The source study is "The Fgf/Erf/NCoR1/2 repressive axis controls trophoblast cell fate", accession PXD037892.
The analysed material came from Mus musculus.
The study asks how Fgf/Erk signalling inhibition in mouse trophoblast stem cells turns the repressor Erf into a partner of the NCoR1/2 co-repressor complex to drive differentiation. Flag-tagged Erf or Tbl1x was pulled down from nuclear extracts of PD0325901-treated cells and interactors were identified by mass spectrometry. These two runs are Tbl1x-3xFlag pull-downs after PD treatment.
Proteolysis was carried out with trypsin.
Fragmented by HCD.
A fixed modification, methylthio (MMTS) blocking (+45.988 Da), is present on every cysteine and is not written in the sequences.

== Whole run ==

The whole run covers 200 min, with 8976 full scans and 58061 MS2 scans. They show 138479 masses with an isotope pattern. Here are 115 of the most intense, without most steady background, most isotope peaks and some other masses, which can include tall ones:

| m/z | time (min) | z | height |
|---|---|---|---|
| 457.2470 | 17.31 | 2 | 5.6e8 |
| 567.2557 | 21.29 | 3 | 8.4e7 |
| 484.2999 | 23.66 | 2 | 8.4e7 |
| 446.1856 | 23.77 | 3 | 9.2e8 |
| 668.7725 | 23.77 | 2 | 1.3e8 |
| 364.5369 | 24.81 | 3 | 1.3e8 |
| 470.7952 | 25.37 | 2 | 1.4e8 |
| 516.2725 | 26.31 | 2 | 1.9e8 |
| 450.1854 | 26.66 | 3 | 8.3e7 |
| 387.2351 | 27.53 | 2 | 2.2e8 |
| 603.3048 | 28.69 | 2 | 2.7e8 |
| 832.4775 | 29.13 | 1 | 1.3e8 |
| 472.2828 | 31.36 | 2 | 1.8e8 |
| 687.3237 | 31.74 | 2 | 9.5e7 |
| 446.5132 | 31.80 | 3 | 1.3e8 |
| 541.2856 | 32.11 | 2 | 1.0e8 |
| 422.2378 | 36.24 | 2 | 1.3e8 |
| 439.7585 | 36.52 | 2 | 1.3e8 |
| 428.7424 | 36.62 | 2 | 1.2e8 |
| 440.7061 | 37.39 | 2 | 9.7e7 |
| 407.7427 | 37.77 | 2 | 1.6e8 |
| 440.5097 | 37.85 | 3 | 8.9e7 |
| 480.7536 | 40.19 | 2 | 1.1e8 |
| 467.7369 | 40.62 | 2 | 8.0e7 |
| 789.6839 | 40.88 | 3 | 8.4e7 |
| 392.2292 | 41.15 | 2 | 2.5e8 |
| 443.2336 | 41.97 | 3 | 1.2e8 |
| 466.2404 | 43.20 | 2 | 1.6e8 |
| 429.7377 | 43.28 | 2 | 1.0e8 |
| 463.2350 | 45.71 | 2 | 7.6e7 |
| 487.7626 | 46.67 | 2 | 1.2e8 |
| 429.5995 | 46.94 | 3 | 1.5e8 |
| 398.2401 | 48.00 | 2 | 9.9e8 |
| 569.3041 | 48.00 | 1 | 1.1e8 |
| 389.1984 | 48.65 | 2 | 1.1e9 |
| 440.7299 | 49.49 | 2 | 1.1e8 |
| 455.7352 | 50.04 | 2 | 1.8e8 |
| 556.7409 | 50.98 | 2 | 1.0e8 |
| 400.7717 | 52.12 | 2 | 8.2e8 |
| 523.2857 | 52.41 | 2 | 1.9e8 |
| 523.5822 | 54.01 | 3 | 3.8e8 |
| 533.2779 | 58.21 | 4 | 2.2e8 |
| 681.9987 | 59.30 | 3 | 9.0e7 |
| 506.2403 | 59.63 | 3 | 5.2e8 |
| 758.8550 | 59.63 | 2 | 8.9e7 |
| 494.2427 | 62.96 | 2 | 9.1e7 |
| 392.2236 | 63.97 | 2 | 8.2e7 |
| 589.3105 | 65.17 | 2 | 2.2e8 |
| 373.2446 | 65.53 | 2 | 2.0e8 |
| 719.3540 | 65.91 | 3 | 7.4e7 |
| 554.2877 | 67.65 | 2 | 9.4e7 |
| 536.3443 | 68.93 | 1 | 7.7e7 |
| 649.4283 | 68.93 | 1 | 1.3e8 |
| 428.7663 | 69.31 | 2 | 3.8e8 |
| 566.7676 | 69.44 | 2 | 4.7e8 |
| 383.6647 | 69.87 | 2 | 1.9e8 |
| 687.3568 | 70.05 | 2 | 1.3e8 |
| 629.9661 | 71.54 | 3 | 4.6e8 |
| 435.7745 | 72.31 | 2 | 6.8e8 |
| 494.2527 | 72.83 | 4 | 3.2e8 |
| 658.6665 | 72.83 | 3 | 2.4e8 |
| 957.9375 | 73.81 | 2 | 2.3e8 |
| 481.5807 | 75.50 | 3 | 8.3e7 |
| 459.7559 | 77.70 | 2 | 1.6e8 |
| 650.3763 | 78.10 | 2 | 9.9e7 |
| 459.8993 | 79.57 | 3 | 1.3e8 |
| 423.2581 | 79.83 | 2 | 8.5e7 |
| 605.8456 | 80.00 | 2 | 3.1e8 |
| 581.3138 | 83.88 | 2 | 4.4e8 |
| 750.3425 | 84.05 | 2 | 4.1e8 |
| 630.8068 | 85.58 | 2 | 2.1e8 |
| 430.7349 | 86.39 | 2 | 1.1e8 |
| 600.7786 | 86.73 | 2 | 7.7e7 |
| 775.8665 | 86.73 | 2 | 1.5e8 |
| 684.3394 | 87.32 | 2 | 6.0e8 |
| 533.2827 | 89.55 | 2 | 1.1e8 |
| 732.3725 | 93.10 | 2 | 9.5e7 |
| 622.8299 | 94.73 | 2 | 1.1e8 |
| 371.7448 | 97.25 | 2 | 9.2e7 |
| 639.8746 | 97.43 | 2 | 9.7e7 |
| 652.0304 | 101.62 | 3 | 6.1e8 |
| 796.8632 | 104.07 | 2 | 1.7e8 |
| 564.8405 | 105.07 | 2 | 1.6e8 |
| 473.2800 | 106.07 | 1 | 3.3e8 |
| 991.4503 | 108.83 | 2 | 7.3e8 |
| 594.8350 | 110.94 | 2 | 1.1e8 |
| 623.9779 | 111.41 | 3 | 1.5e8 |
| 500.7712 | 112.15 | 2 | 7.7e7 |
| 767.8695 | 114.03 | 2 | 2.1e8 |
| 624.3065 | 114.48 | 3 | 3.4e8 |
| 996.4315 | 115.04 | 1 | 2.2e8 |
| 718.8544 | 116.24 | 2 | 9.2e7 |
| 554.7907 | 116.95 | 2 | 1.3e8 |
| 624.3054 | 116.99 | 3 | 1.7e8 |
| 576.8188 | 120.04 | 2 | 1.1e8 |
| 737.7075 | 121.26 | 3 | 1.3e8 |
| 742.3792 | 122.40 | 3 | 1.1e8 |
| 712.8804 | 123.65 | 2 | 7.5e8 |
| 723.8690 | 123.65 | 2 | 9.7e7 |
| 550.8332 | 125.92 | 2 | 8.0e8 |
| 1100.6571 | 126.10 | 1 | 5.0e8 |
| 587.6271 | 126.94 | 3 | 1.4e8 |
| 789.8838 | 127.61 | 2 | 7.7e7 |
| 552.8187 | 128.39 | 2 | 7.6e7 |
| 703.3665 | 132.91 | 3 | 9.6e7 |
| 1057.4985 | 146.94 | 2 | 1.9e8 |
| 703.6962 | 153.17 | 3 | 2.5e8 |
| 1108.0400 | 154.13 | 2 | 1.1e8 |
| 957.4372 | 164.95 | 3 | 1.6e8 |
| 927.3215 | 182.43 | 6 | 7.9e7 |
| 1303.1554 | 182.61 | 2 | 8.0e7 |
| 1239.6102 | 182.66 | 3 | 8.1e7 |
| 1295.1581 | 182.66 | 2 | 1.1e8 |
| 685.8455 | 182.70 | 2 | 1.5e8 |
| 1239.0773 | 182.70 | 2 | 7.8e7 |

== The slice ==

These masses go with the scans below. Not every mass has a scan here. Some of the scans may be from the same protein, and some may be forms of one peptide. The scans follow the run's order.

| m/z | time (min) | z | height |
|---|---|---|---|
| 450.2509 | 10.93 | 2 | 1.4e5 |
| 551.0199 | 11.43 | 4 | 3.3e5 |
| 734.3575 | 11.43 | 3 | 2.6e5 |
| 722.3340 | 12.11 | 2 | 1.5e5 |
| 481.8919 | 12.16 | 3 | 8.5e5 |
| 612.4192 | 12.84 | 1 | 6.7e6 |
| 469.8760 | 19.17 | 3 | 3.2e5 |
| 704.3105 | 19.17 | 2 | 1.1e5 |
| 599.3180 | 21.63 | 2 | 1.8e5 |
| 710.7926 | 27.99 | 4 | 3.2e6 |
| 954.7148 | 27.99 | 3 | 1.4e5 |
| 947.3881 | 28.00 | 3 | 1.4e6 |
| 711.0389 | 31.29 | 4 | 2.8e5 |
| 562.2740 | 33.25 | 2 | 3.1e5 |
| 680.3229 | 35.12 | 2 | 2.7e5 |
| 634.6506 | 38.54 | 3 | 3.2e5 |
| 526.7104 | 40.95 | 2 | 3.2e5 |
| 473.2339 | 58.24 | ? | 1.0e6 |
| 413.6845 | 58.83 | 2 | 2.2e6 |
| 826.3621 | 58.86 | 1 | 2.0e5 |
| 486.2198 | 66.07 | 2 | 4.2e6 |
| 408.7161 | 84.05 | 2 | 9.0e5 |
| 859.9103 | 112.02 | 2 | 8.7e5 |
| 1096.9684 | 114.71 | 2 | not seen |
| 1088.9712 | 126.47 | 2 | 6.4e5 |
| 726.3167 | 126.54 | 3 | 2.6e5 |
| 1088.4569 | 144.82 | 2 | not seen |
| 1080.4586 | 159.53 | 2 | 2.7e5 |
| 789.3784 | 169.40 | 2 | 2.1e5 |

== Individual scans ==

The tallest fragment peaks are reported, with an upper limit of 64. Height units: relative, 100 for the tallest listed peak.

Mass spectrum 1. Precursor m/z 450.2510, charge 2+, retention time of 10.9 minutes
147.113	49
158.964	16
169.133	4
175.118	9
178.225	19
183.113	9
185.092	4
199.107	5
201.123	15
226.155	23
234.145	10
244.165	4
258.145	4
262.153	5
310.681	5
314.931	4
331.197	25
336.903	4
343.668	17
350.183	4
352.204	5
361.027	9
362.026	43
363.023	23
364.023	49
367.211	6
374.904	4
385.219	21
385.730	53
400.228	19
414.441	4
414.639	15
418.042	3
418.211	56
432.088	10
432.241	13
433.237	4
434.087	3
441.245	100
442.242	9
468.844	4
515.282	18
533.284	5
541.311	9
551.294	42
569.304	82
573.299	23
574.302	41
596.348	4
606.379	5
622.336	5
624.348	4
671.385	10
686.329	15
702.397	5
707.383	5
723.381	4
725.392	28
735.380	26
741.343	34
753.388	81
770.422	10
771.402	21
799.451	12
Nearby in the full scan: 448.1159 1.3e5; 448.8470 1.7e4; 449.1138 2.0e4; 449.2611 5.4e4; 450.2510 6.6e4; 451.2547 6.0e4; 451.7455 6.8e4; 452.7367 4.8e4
Fragment matches: 147.113 (y1) | 234.145 (y2) | 331.197 (y3) | 515.282 (y5) | 258.145 (y5(2+)) | 671.385 (y6) | 385.730 (y7(2+)) | 385.219 (b3) | 569.304 (b5) | 753.388 (b7) | 367.211 (b3-H2O) | 551.294 (b5-H2O) | 735.380 (b7-H2O) | 201.123 (a2) | 541.311 (a5) | 725.392 (a7) | 441.245 (p-H2O(2+)) | 185.092 (internal PS)
Likeliest peptide: EVRPSPSK, 0.99

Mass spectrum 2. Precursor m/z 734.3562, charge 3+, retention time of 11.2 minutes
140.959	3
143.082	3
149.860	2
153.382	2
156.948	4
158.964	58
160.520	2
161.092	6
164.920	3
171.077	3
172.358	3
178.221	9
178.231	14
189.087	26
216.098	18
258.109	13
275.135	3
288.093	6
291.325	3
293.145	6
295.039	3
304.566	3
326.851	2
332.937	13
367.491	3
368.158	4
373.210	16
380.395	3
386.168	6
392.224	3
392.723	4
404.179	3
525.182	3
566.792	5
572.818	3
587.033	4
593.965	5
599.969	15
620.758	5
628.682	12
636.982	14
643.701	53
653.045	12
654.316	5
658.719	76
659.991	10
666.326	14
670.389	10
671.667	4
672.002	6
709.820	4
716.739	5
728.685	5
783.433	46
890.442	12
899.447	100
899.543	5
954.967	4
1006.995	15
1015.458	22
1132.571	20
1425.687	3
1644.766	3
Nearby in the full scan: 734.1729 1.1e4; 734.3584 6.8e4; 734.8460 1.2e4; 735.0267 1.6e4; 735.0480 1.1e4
Fragment matches: 373.210 (y3) | 783.433 (y7) | 392.224 (y7(2+)) | 1132.571 (y10) | 566.792 (y10(2+)) | 899.447 (y16(2+)) | 1006.995 (y18(2+)) | 671.667 (y18(3+)) | 189.087 (b2) | 404.179 (b4) | 709.820 (b13(2+)) | 890.442 (y16-H2O(2+)) | 954.967 (y17-NH3(2+)) | 171.077 (b2-H2O) | 258.109 (b3-H2O) | 386.168 (b4-H2O) | 161.092 (a2) | 728.685 (p-NH3(3+)) | 666.326 (internal PESSHK) | 672.002 (y18(3+)+i)
Likeliest peptide: STSQPESSHKPHDPQGKPEK, 0.90

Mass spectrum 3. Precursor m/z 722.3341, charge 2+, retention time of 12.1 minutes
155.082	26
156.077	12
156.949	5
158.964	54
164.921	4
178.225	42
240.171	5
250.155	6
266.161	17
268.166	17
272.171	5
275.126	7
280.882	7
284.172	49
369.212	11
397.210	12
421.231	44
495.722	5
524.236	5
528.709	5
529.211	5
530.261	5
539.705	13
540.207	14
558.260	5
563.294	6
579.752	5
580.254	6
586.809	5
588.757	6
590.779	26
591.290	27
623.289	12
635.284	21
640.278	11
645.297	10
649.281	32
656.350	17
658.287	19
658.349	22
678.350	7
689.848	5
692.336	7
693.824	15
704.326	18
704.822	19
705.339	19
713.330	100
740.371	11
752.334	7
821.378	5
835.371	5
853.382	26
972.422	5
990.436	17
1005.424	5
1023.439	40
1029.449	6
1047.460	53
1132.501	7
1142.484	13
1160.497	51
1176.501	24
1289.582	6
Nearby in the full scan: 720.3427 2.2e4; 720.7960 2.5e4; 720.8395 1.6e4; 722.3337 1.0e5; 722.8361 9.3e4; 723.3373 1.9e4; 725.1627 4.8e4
Fragment matches: 284.172 (y2) | 421.231 (y3) | 623.289 (y5) | 752.334 (y6) | 853.382 (y7) | 990.436 (y8) | 495.722 (y8(2+)) | 1047.460 (y9) | 524.236 (y9(2+)) | 1176.501 (y10) | 588.757 (y10(2+)) | 1289.582 (y11) | 645.297 (y11(2+)) | 693.824 (y12(2+)) | 155.082 (b2) | 268.166 (b3) | 397.210 (b4) | 591.290 (b6) | 692.336 (b7) | 821.378 (b8) | 1023.439 (b10) | 1160.497 (b11) | 649.281 (b12(2+)) | 266.161 (y2-H2O) | 835.371 (y7-H2O) | 972.422 (y8-H2O) | 1029.449 (y9-H2O) | 579.752 (y10-H2O(2+)) | 250.155 (b3-H2O) | 1005.424 (b10-H2O) | 1142.484 (b11-H2O) | 640.278 (b12-H2O(2+)) | 240.171 (a3) | 369.212 (a4) | 563.294 (a6) | 1132.501 (a11) | 713.330 (p-H2O(2+)) | 275.126 (internal HH) | 580.254 (y10-H2O(2+)+i)
Likeliest peptide: GPLEGHTESDHHK, 0.99

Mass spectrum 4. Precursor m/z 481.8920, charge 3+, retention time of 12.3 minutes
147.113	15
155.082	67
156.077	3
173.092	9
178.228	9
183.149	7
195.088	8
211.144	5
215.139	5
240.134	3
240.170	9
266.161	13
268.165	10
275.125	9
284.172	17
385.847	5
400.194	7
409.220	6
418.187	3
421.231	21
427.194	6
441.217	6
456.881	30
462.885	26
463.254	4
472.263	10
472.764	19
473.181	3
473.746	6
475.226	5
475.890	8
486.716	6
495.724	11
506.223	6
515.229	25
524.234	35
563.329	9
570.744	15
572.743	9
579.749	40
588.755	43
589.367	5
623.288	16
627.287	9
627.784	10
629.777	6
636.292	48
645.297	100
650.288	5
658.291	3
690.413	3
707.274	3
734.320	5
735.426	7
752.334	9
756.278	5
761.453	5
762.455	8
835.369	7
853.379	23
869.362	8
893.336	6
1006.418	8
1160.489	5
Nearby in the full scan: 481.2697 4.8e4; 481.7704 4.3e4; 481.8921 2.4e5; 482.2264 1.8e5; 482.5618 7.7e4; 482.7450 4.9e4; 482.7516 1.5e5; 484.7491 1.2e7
Same neutral mass as scan 3, at another charge and at about the same time. Recurring here: scan 3's y3, y5, y6, y7, y8(2+), y9(2+), y10(2+) and y11(2+).
Fragment matches: 147.113 (y1) | 284.172 (y2) | 421.231 (y3) | 623.288 (y5) | 752.334 (y6) | 853.379 (y7) | 427.194 (y7(2+)) | 495.724 (y8(2+)) | 524.234 (y9(2+)) | 588.755 (y10(2+)) | 645.297 (y11(2+)) | 462.885 (y12(3+)) | 155.082 (b2) | 268.165 (b3) | 1160.489 (b11) | 266.161 (y2-H2O) | 734.320 (y6-H2O) | 835.369 (y7-H2O) | 418.187 (y7-H2O(2+)) | 486.716 (y8-H2O(2+)) | 515.229 (y9-H2O(2+)) | 579.749 (y10-H2O(2+)) | 636.292 (y11-H2O(2+)) | 240.170 (a3) | 475.890 (p-H2O(3+)) | 183.149 (internal PL-CO) | 195.088 (internal GH) | 211.144 (internal PL) | 275.125 (internal HH)
Likeliest peptide: GPLEGHTESDHHK, 0.99

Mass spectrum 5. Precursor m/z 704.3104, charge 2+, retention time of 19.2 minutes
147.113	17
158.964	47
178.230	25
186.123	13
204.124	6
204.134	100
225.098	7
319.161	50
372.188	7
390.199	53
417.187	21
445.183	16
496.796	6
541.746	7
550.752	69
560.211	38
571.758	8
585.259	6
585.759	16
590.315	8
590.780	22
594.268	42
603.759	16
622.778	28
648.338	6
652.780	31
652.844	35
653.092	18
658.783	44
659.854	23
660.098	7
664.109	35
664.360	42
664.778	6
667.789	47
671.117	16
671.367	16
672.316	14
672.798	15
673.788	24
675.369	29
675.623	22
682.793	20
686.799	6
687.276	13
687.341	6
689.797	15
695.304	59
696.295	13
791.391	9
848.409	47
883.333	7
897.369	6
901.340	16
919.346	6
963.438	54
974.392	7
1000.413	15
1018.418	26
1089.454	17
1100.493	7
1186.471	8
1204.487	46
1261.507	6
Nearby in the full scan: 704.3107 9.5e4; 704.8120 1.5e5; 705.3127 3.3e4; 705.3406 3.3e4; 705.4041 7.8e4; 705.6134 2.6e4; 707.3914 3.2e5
Fragment matches: 147.113 (y1) | 204.134 (y2) | 319.161 (y3) | 390.199 (y4) | 590.315 (y6) | 791.391 (y8) | 848.409 (y9) | 963.438 (y10) | 1100.493 (y11) | 550.752 (y11(2+)) | 594.268 (y12(2+)) | 622.778 (y13(2+)) | 445.183 (b4) | 560.211 (b5) | 919.346 (b9) | 1018.418 (b10) | 1089.454 (b11) | 1204.487 (b12) | 1261.507 (b13) | 186.123 (y2-H2O) | 372.188 (y4-H2O) | 541.746 (y11-H2O(2+)) | 585.259 (y12-H2O(2+)) | 585.759 (y12-NH3(2+)) | 901.340 (b9-H2O) | 1000.413 (b10-H2O) | 1186.471 (b12-H2O) | 417.187 (a4) | 695.304 (p-H2O(2+)) | 225.098 (internal SH)
Likeliest peptide: YGSHDGNSTVADGK, 0.99

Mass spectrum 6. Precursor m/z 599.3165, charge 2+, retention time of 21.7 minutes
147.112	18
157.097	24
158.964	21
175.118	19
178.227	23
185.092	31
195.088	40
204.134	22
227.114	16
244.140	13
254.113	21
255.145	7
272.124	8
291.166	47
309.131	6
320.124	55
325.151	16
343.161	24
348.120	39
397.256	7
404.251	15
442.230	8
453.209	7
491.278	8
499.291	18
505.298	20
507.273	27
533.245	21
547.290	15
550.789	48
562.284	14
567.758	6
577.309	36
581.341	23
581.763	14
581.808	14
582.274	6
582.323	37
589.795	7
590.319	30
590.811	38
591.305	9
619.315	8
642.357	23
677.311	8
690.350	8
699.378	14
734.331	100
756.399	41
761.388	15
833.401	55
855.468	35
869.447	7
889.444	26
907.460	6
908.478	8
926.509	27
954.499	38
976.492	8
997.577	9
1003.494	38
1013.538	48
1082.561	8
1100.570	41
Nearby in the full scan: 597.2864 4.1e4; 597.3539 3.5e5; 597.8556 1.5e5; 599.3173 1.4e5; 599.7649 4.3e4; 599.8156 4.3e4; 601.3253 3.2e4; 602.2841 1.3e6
Fragment matches: 147.112 (y1) | 204.134 (y2) | 291.166 (y3) | 404.251 (y4) | 505.298 (y5) | 642.357 (y6) | 756.399 (y7) | 855.468 (y8) | 926.509 (y9) | 1013.538 (y10) | 507.273 (y10(2+)) | 1100.570 (y11) | 550.789 (y11(2+)) | 185.092 (b2) | 272.124 (b3) | 343.161 (b4) | 442.230 (b5) | 907.460 (b9) | 1082.561 (y11-H2O) | 254.113 (b3-H2O) | 325.151 (b4-H2O) | 976.492 (b10-H2O) | 157.097 (a2)
Likeliest peptide: PSSAVNHTISGK, 0.99

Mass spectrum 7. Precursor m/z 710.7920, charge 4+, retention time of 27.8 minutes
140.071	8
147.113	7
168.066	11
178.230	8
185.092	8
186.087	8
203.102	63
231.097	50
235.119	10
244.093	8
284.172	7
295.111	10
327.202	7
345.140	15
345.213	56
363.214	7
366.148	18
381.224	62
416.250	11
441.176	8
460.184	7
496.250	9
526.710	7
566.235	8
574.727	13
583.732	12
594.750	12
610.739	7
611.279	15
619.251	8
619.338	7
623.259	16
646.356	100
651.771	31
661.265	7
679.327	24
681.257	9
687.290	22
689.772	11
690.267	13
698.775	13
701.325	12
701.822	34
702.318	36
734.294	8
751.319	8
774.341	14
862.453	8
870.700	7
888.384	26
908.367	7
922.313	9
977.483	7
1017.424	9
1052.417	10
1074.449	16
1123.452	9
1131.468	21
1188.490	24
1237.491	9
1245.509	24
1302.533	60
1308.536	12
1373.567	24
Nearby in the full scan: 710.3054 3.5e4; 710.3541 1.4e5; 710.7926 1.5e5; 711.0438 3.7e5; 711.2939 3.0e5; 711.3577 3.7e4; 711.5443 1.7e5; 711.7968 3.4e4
Fragment matches: 147.113 (y1) | 284.172 (y2) | 381.224 (y3) | 496.250 (y4) | 611.279 (y5) | 774.341 (y6) | 888.384 (y7) | 1017.424 (y8) | 1074.449 (y9) | 1131.468 (y10) | 566.235 (y10(2+)) | 1188.490 (y11) | 594.750 (y11(2+)) | 1245.509 (y12) | 623.259 (y12(2+)) | 1302.533 (y13) | 651.771 (y13(2+)) | 1373.567 (y14) | 687.290 (y14(2+)) | 751.319 (y16(2+)) | 870.700 (y30(3+)) | 231.097 (b2) | 345.140 (b3) | 698.775 (b17(2+)) | 734.294 (b18(2+)) | 363.214 (y3-H2O) | 661.265 (b16-H2O(2+)) | 689.772 (b17-H2O(2+)) | 690.267 (b17-NH3(2+)) | 203.102 (a2) | 186.087 (internal NA) | 235.119 (internal PH) | 244.093 (internal EN)
Likeliest peptide: TENAGDQHGGGGGGGSGAAGGGGGENYDDPHK, 0.99

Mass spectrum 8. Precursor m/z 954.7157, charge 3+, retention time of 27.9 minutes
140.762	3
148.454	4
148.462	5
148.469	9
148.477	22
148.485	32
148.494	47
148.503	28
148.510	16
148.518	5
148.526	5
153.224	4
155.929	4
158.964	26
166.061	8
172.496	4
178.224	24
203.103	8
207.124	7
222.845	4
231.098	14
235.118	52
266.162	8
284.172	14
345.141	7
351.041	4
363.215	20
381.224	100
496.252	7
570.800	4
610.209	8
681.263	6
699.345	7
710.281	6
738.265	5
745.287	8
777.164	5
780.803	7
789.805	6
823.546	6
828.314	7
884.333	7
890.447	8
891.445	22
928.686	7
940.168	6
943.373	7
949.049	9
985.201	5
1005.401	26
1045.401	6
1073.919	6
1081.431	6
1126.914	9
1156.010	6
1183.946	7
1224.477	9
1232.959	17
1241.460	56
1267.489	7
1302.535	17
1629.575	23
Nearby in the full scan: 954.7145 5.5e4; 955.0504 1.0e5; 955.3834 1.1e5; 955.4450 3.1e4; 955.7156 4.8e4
Fragment matches: 284.172 (y2) | 381.224 (y3) | 496.252 (y4) | 1302.535 (y13) | 231.098 (b2) | 345.141 (b3) | 610.209 (b6) | 738.265 (b7) | 681.263 (b16(2+)) | 745.287 (b18(2+)) | 780.803 (b19(2+)) | 1183.946 (b28(2+)) | 1241.460 (b29(2+)) | 266.162 (y2-H2O) | 363.215 (y3-H2O) | 203.103 (a2)
Likeliest peptide: TENAGDQHGGGGGGGSGAAGGGGGENYDDPHK with a sodium ion in place of a proton (+21.982 Da) (unlocalised), 0.40

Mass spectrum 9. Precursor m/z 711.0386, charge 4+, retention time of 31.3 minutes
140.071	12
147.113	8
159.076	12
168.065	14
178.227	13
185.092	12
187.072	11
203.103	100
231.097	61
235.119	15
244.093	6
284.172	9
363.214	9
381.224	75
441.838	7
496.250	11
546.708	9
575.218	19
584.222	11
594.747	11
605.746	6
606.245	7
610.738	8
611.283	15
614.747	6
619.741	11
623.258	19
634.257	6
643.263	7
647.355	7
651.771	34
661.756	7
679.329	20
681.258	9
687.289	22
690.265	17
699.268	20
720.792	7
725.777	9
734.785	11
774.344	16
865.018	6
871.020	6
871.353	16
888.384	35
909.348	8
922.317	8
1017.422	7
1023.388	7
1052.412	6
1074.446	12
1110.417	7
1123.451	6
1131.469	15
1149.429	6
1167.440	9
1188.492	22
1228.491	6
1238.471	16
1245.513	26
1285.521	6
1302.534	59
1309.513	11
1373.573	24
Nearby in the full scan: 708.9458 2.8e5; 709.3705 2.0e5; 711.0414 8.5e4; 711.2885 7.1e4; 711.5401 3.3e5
Compared with scan 7, this peptide measures about 0.99 Da heavier. The peaks in common include that scan's y11, y11(2+), y12, y12(2+), y13, y13(2+), y14 and y14(2+). Moved by the same mass, divided by the ion's charge: that scan's b17(2+) to 699.268, b18(2+) to 734.785, y30(3+) to 871.020.
Fragment matches: 147.113 (y1) | 284.172 (y2) | 381.224 (y3) | 496.250 (y4) | 611.283 (y5) | 774.344 (y6) | 888.384 (y7) | 1017.422 (y8) | 1074.446 (y9) | 1131.469 (y10) | 1188.492 (y11) | 594.747 (y11(2+)) | 1245.513 (y12) | 623.258 (y12(2+)) | 1302.534 (y13) | 651.771 (y13(2+)) | 1373.573 (y14) | 687.289 (y14(2+)) | 871.020 (y30(3+)) | 231.097 (b2) | 699.268 (b17(2+)) | 734.785 (b18(2+)) | 363.214 (y3-H2O) | 871.353 (y7-NH3) | 1228.491 (y12-NH3) | 614.747 (y12-NH3(2+)) | 643.263 (y13-NH3(2+)) | 661.756 (b16-H2O(2+)) | 690.265 (b17-H2O(2+)) | 725.777 (b18-H2O(2+)) | 203.103 (a2) | 159.076 (internal N[Deamidated]A-CO) | 187.072 (internal N[Deamidated]A) | 235.119 (internal PH) | 244.093 (internal DQ)
Likeliest peptide: TEN[Deamidated]AGDQHGGGGGGGSGAAGGGGGENYDDPHK, 0.65; else TENAGDQ[Deamidated]HGGGGGGGSGAAGGGGGENYDDPHK, 0.20
Positional isomers that this scan does not fully resolve.

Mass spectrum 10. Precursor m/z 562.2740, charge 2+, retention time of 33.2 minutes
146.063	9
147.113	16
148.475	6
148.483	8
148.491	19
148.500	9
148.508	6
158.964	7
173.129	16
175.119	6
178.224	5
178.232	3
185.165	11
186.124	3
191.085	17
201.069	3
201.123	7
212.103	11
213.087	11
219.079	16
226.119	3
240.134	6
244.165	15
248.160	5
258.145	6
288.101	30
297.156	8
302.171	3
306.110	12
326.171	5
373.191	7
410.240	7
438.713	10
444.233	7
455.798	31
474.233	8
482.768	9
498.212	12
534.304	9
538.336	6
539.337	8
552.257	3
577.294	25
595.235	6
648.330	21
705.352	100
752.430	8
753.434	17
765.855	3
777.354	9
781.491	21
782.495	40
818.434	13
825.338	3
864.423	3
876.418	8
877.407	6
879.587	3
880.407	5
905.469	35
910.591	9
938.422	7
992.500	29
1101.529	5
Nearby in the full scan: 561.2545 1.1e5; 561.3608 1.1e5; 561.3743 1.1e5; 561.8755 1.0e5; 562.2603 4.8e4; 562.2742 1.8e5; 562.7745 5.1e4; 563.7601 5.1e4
Fragment matches: 147.113 (y1) | 577.294 (y6) | 648.330 (y7) | 705.352 (y8) | 818.434 (y9) | 905.469 (y10) | 992.500 (y11) | 219.079 (b2) | 306.110 (b3) | 201.123 (y2-NH3) | 444.233 (y10-H2O(2+)) | 201.069 (b2-H2O) | 288.101 (b3-H2O) | 191.085 (a2) | 240.134 (internal SLG-H2O) | 258.145 (internal SLG)
Likeliest peptide: MSSLGAGTNSAK, 0.99

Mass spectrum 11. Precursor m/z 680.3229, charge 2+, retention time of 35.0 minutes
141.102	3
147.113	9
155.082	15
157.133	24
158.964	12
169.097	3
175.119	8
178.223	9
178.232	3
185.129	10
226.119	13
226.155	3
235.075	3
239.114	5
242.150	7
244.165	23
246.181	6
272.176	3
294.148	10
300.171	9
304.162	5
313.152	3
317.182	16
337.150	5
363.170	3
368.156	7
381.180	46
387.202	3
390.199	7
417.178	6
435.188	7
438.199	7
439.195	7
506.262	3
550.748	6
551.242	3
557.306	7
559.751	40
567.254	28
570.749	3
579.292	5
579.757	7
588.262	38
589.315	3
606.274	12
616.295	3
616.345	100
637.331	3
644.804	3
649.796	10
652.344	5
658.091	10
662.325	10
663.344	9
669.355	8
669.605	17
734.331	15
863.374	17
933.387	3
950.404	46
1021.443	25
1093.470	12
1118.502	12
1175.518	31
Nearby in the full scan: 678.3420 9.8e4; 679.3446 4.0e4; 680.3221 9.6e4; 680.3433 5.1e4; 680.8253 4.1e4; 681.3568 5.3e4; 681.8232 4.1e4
Fragment matches: 147.113 (y1) | 390.199 (y3) | 606.274 (y5) | 734.331 (y6) | 863.374 (y7) | 950.404 (y8) | 1021.443 (y9) | 1118.502 (y10) | 559.751 (y10(2+)) | 1175.518 (y11) | 588.262 (y11(2+)) | 644.804 (y12(2+)) | 185.129 (b2) | 242.150 (b3) | 933.387 (y8-NH3) | 550.748 (y10-H2O(2+)) | 551.242 (y10-NH3(2+)) | 157.133 (a2) | 226.119 (internal GPA) | 313.152 (internal GPAS)
Likeliest peptide: ALGPASEQSENEK, 0.99

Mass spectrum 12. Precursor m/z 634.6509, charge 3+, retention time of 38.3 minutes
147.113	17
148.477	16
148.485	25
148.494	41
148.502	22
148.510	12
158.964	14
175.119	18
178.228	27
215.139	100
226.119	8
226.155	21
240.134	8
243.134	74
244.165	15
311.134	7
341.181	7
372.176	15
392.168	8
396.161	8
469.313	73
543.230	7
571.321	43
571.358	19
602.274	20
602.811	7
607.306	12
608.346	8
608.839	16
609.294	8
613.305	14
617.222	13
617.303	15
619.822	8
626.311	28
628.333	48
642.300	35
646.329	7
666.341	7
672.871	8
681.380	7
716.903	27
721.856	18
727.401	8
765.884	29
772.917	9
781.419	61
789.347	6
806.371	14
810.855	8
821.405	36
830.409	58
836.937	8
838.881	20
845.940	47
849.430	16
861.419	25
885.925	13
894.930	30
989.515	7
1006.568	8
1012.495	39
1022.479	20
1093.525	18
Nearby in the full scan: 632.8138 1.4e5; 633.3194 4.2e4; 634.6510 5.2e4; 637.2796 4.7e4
Fragment matches: 147.113 (y1) | 469.313 (y4) | 861.419 (y7) | 989.515 (y8) | 666.341 (y11(2+)) | 765.884 (y13(2+)) | 830.409 (y14(2+)) | 894.930 (y15(2+)) | 243.134 (b2) | 372.176 (b3) | 1006.568 (y9-H3PO4) | 681.380 (y12-H3PO4(2+)) | 721.856 (y12-NH3(2+)) | 716.903 (y13-H3PO4(2+)) | 781.419 (y14-H3PO4(2+)) | 821.405 (y14-H2O(2+)) | 845.940 (y15-H3PO4(2+)) | 885.925 (y15-H2O(2+)) | 215.139 (a2) | 226.119 (internal PQ) | 226.155 (internal KP) | 341.181 (internal DKP)
Likeliest peptide: LEEAQQVDKPQS[Phospho]PPKK, 0.95

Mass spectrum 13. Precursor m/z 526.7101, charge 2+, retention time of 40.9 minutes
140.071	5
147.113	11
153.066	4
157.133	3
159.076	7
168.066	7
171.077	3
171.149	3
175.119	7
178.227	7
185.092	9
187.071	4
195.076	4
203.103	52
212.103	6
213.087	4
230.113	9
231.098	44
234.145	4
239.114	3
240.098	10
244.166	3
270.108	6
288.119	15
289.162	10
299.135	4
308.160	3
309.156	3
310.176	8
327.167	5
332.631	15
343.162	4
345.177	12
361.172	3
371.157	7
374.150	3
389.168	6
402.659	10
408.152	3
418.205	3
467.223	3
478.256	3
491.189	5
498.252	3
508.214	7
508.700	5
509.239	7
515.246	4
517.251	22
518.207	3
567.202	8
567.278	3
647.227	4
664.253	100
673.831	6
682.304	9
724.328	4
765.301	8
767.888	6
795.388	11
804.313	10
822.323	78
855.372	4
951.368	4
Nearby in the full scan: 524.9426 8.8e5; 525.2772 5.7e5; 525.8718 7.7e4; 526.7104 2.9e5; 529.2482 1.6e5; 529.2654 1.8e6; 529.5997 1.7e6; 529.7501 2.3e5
Fragment matches: 175.119 (y1) | 289.162 (y2) | 418.205 (y3) | 567.202 (y4) | 664.253 (y5) | 332.631 (y5(2+)) | 765.301 (y6) | 822.323 (y7) | 951.368 (y8) | 231.098 (b2) | 288.119 (b3) | 389.168 (b4) | 647.227 (y5-NH3) | 374.150 (y6-H2O(2+)) | 804.313 (y7-H2O) | 402.659 (y7-H2O(2+)) | 213.087 (b2-H2O) | 270.108 (b3-H2O) | 371.157 (b4-H2O) | 203.103 (a2) | 361.172 (a4) | 159.076 (internal GT) | 187.071 (internal EG)
Likeliest peptide: TEGTPCENR, 0.99

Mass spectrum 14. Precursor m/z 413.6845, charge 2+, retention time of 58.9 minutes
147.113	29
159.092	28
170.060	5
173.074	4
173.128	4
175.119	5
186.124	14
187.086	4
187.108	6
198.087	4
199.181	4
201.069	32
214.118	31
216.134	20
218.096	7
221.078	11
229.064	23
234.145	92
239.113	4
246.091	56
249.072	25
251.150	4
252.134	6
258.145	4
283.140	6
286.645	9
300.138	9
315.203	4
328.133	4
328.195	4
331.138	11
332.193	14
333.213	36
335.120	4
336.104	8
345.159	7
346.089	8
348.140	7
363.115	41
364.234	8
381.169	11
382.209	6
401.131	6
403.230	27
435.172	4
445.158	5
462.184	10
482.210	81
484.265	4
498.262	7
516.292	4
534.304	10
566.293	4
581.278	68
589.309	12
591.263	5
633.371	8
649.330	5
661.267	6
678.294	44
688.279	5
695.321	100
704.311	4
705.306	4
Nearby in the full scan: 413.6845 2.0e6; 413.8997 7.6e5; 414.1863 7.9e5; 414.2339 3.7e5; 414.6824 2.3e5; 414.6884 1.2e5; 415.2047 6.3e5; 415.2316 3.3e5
Fragment matches: 147.113 (y1) | 234.145 (y2) | 333.213 (y3) | 482.210 (y4) | 581.278 (y5) | 695.321 (y6) | 246.091 (b2) | 345.159 (b3) | 216.134 (y2-H2O) | 315.203 (y3-H2O) | 678.294 (y6-NH3) | 229.064 (b2-NH3) | 328.133 (b3-NH3) | 218.096 (a2) | 186.124 (internal NV-CO) | 187.108 (internal VS) | 214.118 (internal NV) | 221.078 (internal VC-CO) | 249.072 (internal VC) | 336.104 (internal CVS) | 348.140 (internal VCV) | 363.115 (internal NVC) | 435.172 (internal VCVS) | 462.184 (internal NVCV)
Likeliest peptide: MNVCVSK, 0.99

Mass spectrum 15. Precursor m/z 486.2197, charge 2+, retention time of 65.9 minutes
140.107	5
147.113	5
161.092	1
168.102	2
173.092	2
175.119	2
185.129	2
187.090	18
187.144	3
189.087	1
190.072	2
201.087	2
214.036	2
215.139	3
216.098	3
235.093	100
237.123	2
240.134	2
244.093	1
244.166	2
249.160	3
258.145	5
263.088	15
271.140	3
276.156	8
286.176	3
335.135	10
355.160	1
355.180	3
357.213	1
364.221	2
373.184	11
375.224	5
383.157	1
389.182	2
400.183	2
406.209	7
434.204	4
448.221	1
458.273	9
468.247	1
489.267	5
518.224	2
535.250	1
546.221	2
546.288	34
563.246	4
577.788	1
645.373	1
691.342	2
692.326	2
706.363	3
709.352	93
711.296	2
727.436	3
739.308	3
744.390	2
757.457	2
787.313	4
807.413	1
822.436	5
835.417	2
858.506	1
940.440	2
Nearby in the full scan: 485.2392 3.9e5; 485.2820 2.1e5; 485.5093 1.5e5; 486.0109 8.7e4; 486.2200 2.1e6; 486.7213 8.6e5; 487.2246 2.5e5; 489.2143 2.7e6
Fragment matches: 147.113 (y1) | 276.156 (y2) | 375.224 (y3) | 489.267 (y4) | 546.288 (y5) | 709.352 (y6) | 355.180 (y6(2+)) | 822.436 (y7) | 263.088 (b2) | 258.145 (y2-H2O) | 357.213 (y3-H2O) | 691.342 (y6-H2O) | 692.326 (y6-NH3) | 235.093 (a2) | 271.140 (internal GNV) | 335.135 (internal YGN) | 400.183 (internal GNVE) | 434.204 (internal YGNV) | 448.221 (internal LYGN)
Likeliest peptide: CLYGNVEK, 0.99

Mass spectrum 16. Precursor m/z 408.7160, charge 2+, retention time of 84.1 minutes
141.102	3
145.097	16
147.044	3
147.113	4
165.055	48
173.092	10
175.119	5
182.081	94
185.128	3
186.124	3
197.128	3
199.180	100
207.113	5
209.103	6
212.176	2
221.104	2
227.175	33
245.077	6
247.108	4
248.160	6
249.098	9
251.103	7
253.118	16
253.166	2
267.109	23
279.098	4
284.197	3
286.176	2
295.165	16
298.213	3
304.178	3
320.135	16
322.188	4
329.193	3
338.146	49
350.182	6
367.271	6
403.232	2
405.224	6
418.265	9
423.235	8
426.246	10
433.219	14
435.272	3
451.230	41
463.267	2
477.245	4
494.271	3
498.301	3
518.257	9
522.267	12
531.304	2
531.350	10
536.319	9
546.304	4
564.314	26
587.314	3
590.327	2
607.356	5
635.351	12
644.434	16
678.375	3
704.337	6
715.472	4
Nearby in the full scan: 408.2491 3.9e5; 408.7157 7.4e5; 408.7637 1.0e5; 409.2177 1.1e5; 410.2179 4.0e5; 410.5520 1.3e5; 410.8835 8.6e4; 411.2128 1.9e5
Fragment matches: no assignments
Likeliest peptide: no peptide assigned

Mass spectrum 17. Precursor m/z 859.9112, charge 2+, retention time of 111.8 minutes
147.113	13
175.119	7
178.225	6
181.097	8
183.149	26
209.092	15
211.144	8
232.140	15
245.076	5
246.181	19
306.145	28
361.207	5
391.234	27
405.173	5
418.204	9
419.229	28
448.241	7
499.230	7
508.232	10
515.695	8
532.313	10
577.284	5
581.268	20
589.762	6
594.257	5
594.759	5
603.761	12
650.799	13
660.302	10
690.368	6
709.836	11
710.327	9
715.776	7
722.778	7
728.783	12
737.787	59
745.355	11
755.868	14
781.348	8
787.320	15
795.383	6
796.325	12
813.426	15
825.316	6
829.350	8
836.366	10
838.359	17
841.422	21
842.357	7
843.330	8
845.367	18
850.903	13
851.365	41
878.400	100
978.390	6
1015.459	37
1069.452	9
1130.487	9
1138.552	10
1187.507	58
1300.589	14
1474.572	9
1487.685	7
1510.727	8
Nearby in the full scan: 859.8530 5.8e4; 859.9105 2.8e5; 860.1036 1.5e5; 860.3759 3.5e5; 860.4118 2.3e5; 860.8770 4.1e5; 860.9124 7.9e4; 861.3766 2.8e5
Fragment matches: 175.119 (y1) | 232.140 (y2) | 418.204 (y4) | 581.268 (y5) | 781.348 (y7) | 878.400 (y8) | 1015.459 (y9) | 508.232 (y9(2+)) | 1130.487 (y10) | 1187.507 (y11) | 594.257 (y11(2+)) | 1300.589 (y12) | 650.799 (y12(2+)) | 1510.727 (y14) | 755.868 (y14(2+)) | 209.092 (b2) | 306.145 (b3) | 419.229 (b4) | 532.313 (b5) | 841.422 (b8) | 1138.552 (b11) | 1487.685 (b14) | 499.230 (y9-H2O(2+)) | 795.383 (y15-H2O(2+)) | 181.097 (a2) | 391.234 (a4) | 813.426 (a8) | 850.903 (p-H2O(2+)) | 183.149 (internal PL-CO) | 211.144 (internal PL) | 594.759 (y11(2+)+i)
Likeliest peptide: [Gln->pyro-Glu]-QPPLLGDHPAEYGEGR, 0.99

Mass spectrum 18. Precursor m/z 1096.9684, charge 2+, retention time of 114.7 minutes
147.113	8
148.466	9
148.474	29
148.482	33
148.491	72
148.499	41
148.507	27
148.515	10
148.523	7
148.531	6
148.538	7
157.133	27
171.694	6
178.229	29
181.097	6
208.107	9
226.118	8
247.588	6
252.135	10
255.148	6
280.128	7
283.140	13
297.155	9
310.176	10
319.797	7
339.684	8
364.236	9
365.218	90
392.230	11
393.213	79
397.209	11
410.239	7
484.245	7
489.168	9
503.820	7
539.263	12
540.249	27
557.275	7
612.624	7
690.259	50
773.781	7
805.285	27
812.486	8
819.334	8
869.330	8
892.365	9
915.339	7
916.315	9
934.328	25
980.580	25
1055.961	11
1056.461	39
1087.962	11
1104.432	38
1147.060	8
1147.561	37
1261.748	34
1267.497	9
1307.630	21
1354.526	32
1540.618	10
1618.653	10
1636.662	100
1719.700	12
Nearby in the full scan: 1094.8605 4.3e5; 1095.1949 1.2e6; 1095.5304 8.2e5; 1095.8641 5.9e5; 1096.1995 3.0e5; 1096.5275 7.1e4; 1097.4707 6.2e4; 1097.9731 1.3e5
Fragment matches: 147.113 (y1) | 310.176 (y2) | 397.209 (y3) | 690.259 (y6) | 805.285 (y7) | 934.328 (y8) | 1104.432 (y10) | 1267.497 (y11) | 1354.526 (y12) | 1636.662 (y15) | 226.118 (b2) | 297.155 (b3) | 410.239 (b4) | 557.275 (b5) | 916.315 (y8-H2O) | 1618.653 (y15-H2O) | 1719.700 (y16-CH4SO) | 208.107 (b2-H2O) | 280.128 (b3-NH3) | 392.230 (b4-H2O) | 393.213 (b4-NH3) | 539.263 (b5-H2O) | 540.249 (b5-NH3) | 1087.962 (p-H2O(2+)) | 283.140 (internal PGQ)
Likeliest peptide: QPAIM[Oxidation]PGQSYGLEDGSCSYK, 0.99

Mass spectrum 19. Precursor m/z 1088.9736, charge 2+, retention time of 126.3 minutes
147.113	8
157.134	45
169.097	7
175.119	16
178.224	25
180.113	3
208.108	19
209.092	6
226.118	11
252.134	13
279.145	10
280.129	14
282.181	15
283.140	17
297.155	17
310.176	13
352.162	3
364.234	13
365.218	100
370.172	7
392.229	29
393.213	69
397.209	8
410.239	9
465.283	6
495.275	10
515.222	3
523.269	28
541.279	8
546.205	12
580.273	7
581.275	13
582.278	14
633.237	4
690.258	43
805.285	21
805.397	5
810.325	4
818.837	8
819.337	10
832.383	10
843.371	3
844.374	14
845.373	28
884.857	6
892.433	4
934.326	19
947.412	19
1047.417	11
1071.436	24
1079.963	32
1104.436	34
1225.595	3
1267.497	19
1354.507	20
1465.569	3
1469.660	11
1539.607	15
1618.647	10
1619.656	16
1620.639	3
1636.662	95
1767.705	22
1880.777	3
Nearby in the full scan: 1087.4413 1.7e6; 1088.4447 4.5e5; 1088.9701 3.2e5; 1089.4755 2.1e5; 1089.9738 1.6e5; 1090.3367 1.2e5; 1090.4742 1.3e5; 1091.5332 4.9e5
Against scan 18, this peptide measures about 15.99 Da lighter. The peaks in common include that scan's y2, y3, y6, y7, y8, y10, y11 and y15. Moved by the same mass: that scan's b5 to 541.279.
Fragment matches: 147.113 (y1) | 310.176 (y2) | 397.209 (y3) | 546.205 (y4) | 633.237 (y5) | 690.258 (y6) | 805.285 (y7) | 934.326 (y8) | 1047.417 (y9) | 1104.436 (y10) | 1267.497 (y11) | 1539.607 (y14) | 1636.662 (y15) | 818.837 (y15(2+)) | 1767.705 (y16) | 1880.777 (y17) | 226.118 (b2) | 297.155 (b3) | 410.239 (b4) | 541.279 (b5) | 1465.569 (y13-NH3) | 1618.647 (y15-H2O) | 810.325 (y15-NH3(2+)) | 208.108 (b2-H2O) | 209.092 (b2-NH3) | 279.145 (b3-H2O) | 280.129 (b3-NH3) | 392.229 (b4-H2O) | 393.213 (b4-NH3) | 523.269 (b5-H2O) | 805.397 (b8-H2O) | 892.433 (b9-H2O) | 1225.595 (b12-H2O) | 1469.660 (b14-H2O) | 1079.963 (p-H2O(2+)) | 169.097 (internal PA) | 282.181 (internal PAI) | 283.140 (internal PGQ) | 370.172 (internal PGQS) | 819.337 (y15(2+)+i) | 1619.656 (y15-H2O+i)
Likeliest peptide: QPAIMPGQSYGLEDGSCSYK, 0.99

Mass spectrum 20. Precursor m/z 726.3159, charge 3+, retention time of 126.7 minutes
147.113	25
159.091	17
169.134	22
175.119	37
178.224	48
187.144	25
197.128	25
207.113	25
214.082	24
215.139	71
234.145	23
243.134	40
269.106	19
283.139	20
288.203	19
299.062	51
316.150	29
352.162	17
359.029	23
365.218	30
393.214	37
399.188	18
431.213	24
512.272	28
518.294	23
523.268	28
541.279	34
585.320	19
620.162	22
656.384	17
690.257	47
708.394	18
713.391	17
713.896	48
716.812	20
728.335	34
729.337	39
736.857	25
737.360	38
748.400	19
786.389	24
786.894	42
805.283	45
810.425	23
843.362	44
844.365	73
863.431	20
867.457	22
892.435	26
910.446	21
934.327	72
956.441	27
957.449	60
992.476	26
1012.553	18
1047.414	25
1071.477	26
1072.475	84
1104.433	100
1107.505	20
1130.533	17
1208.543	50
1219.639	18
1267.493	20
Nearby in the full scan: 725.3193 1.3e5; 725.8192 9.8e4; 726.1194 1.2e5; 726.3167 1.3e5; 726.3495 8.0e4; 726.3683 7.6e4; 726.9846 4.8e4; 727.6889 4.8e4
The same neutral mass as scan 19, at another charge and at about the same time. Shared peaks include that scan's b5, y1, y6, y7, y8, y9, y10 and y11.
Fragment matches: 147.113 (y1) | 690.257 (y6) | 805.283 (y7) | 934.327 (y8) | 1047.414 (y9) | 1104.433 (y10) | 1267.493 (y11) | 541.279 (b5) | 910.446 (b9) | 1130.533 (b11) | 393.214 (b4-NH3) | 523.268 (b5-H2O) | 892.435 (b9-H2O) | 283.139 (internal PGQ)
Likeliest peptide: QPAIMPGQSYGLEDGSCSYK, 0.90

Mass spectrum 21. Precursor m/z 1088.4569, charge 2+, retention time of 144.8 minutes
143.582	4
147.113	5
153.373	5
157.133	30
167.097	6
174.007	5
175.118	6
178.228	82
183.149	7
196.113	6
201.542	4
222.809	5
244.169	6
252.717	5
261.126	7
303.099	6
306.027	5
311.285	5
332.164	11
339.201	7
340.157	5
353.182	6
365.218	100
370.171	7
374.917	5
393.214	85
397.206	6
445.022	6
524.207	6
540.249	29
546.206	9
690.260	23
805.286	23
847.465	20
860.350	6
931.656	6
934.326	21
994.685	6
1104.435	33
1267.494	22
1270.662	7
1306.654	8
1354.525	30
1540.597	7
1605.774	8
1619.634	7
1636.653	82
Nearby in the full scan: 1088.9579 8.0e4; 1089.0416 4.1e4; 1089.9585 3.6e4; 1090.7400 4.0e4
Relative to scan 18, the neutral mass is about 17.02 Da lighter. Recurring here: scan 18's y3, y6, y7, y8, y10, y11, y12 and y15. Moved by the same mass: scan 18's b4 to 393.214, b5 to 540.249.
Fragment matches: 147.113 (y1) | 397.206 (y3) | 546.206 (y4) | 690.260 (y6) | 805.286 (y7) | 934.326 (y8) | 1104.435 (y10) | 1267.494 (y11) | 1354.525 (y12) | 1636.653 (y15) | 393.214 (b4) | 540.249 (b5) | 1619.634 (y15-NH3) | 365.218 (a4) | 261.126 (internal IM[Oxidation]) | 332.164 (internal AIM[Oxidation]) | 370.171 (internal PGQS)
Likeliest peptide: [Gln->pyro-Glu]-QPAIM[Oxidation]PGQSYGLEDGSCSYK, 0.99

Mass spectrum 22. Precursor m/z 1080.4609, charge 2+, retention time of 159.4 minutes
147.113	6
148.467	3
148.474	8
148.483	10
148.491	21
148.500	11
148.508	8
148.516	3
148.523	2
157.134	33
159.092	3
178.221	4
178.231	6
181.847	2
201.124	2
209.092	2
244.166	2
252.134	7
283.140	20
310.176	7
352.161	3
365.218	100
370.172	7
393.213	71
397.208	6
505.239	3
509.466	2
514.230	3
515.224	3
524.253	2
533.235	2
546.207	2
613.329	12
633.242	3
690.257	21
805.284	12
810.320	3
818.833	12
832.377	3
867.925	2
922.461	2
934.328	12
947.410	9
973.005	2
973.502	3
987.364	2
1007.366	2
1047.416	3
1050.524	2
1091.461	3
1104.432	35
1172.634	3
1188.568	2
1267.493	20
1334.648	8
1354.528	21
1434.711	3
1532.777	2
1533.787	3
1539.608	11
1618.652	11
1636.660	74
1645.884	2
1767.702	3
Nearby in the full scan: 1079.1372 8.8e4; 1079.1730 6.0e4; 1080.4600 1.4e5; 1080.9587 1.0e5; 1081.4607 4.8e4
Compared with scan 21, the neutral mass is about 15.99 Da lighter. The peaks in common include that scan's y4, y6, y7, y8, y10, y11, y12 and y15. Moved by the same mass: that scan's b5 to 524.253.
Fragment matches: 147.113 (y1) | 310.176 (y2) | 397.208 (y3) | 546.207 (y4) | 633.242 (y5) | 690.257 (y6) | 805.284 (y7) | 934.328 (y8) | 1047.416 (y9) | 1104.432 (y10) | 1267.493 (y11) | 1354.528 (y12) | 1539.608 (y14) | 1636.660 (y15) | 818.833 (y15(2+)) | 1767.702 (y16) | 209.092 (b2) | 393.213 (b4) | 524.253 (b5) | 1618.652 (y15-H2O) | 810.320 (y15-NH3(2+)) | 252.134 (a3) | 365.218 (a4) | 283.140 (internal PGQ) | 370.172 (internal PGQS) | 533.235 (internal PGQSY)
Likeliest peptide: [Gln->pyro-Glu]-QPAIMPGQSYGLEDGSCSYK, 0.99

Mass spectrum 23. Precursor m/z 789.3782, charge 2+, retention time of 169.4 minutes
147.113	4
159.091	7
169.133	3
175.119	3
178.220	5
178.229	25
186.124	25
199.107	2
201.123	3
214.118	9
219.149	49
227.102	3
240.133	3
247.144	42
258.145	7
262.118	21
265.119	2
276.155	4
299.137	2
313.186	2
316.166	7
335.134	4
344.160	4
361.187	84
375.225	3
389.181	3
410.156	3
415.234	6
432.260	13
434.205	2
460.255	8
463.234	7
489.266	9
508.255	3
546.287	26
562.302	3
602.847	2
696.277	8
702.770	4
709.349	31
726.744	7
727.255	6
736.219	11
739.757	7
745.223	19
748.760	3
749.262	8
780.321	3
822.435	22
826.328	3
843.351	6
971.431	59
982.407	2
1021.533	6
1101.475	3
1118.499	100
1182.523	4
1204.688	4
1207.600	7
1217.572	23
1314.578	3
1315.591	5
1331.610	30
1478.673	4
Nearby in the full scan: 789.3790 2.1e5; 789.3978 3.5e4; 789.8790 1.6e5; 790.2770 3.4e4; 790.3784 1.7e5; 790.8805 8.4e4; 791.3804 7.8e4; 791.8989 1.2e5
Against scan 15, this peptide measures about 606.32 Da heavier. Shared peaks include that scan's y1, y2, y3, y4, y5, y6 and y7.
Fragment matches: 147.113 (y1) | 276.155 (y2) | 375.225 (y3) | 489.266 (y4) | 546.287 (y5) | 709.349 (y6) | 822.435 (y7) | 971.431 (y8) | 1118.499 (y9) | 1217.572 (y10) | 1331.610 (y11) | 1478.673 (y12) | 247.144 (b2) | 361.187 (b3) | 460.255 (b4) | 258.145 (y2-H2O) | 1101.475 (y9-NH3) | 1314.578 (y11-NH3) | 344.160 (b3-NH3) | 219.149 (a2) | 432.260 (a4) | 186.124 (internal NV-CO) | 214.118 (internal NV) | 262.118 (internal FN) | 335.134 (internal YGN) | 410.156 (internal FCL) | 434.205 (internal YGNV) | 508.255 (internal FNVF)
Likeliest peptide: VFNVFCLYGNVEK, 0.99

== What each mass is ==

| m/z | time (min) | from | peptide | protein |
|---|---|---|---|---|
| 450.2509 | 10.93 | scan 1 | EVRPSPSK | Jarid2 |
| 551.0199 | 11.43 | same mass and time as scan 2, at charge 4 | STSQPESSHKPHDPQGKPEK | Jarid2 |
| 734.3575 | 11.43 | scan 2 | STSQPESSHKPHDPQGKPEK | Jarid2 |
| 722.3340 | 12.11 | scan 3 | GPLEGHTESDHHK | Jarid2 |
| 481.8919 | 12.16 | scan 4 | GPLEGHTESDHHK | Jarid2 |
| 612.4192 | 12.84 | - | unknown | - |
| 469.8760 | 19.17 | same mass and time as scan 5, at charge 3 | YGSHDGNSTVADGK | Jarid2 |
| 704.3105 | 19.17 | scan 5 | YGSHDGNSTVADGK | Jarid2 |
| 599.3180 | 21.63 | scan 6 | PSSAVNHTISGK | Jarid2 |
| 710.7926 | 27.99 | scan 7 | TENAGDQHGGGGGGGSGAAGGGGGENYDDPHK | Hnrnpl |
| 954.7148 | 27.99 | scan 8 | TENAGDQHGGGGGGGSGAAGGGGGENYDDPHK with a sodium ion in place of a proton (+21.982 Da); the site is not settled (only a guess) | Hnrnpl, if the peptide is right |
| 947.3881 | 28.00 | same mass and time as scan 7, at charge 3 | TENAGDQHGGGGGGGSGAAGGGGGENYDDPHK | Hnrnpl |
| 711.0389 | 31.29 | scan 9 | TEN[Deamidated]AGDQHGGGGGGGSGAAGGGGGENYDDPHK (site uncertain) | Hnrnpl |
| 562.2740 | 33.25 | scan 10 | MSSLGAGTNSAK | Jarid2 |
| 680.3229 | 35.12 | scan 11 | ALGPASEQSENEK | Jarid2 |
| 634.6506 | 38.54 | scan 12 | LEEAQQVDKPQS[Phospho]PPKK | Jarid2 |
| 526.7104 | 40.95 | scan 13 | TEGTPCENR | Jarid2 |
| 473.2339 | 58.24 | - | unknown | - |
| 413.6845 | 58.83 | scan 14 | MNVCVSK | Hnrnpl |
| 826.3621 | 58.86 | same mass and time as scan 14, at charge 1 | MNVCVSK | Hnrnpl |
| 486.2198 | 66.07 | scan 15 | CLYGNVEK | Hnrnpl |
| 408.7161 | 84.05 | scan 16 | unknown | - |
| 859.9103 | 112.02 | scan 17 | [Gln->pyro-Glu]-QPPLLGDHPAEYGEGR | a variant or close relative of Hnrnpl |
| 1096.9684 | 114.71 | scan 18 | QPAIM[Oxidation]PGQSYGLEDGSCSYK | Hnrnpl |
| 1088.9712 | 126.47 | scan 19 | QPAIMPGQSYGLEDGSCSYK | Hnrnpl |
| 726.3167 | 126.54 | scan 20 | QPAIMPGQSYGLEDGSCSYK | Hnrnpl |
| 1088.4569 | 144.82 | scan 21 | [Gln->pyro-Glu]-QPAIM[Oxidation]PGQSYGLEDGSCSYK | Hnrnpl |
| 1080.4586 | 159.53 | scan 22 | [Gln->pyro-Glu]-QPAIMPGQSYGLEDGSCSYK | Hnrnpl |
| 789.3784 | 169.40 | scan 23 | VFNVFCLYGNVEK | Hnrnpl |

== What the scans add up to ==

- Scans 1, 2, 3, 4, 5, 6, 10, 11, 12 and 13: 9 peptides of Protein Jumonji (Jarid2, Q62315). These scans cover residues 70-82, 312-323, 327-334, 367-378, 438-453, 514-542, 733-745 and 1108-1121 of its 1234 residues.
- Scans 7, 9, 14, 15, 17, 18, 19, 20, 21, 22 and 23: 6 peptides of Heterogeneous nuclear ribonucleoprotein L (Hnrnpl, Q8R081) or of its close relatives. Scan 8 may belong here too.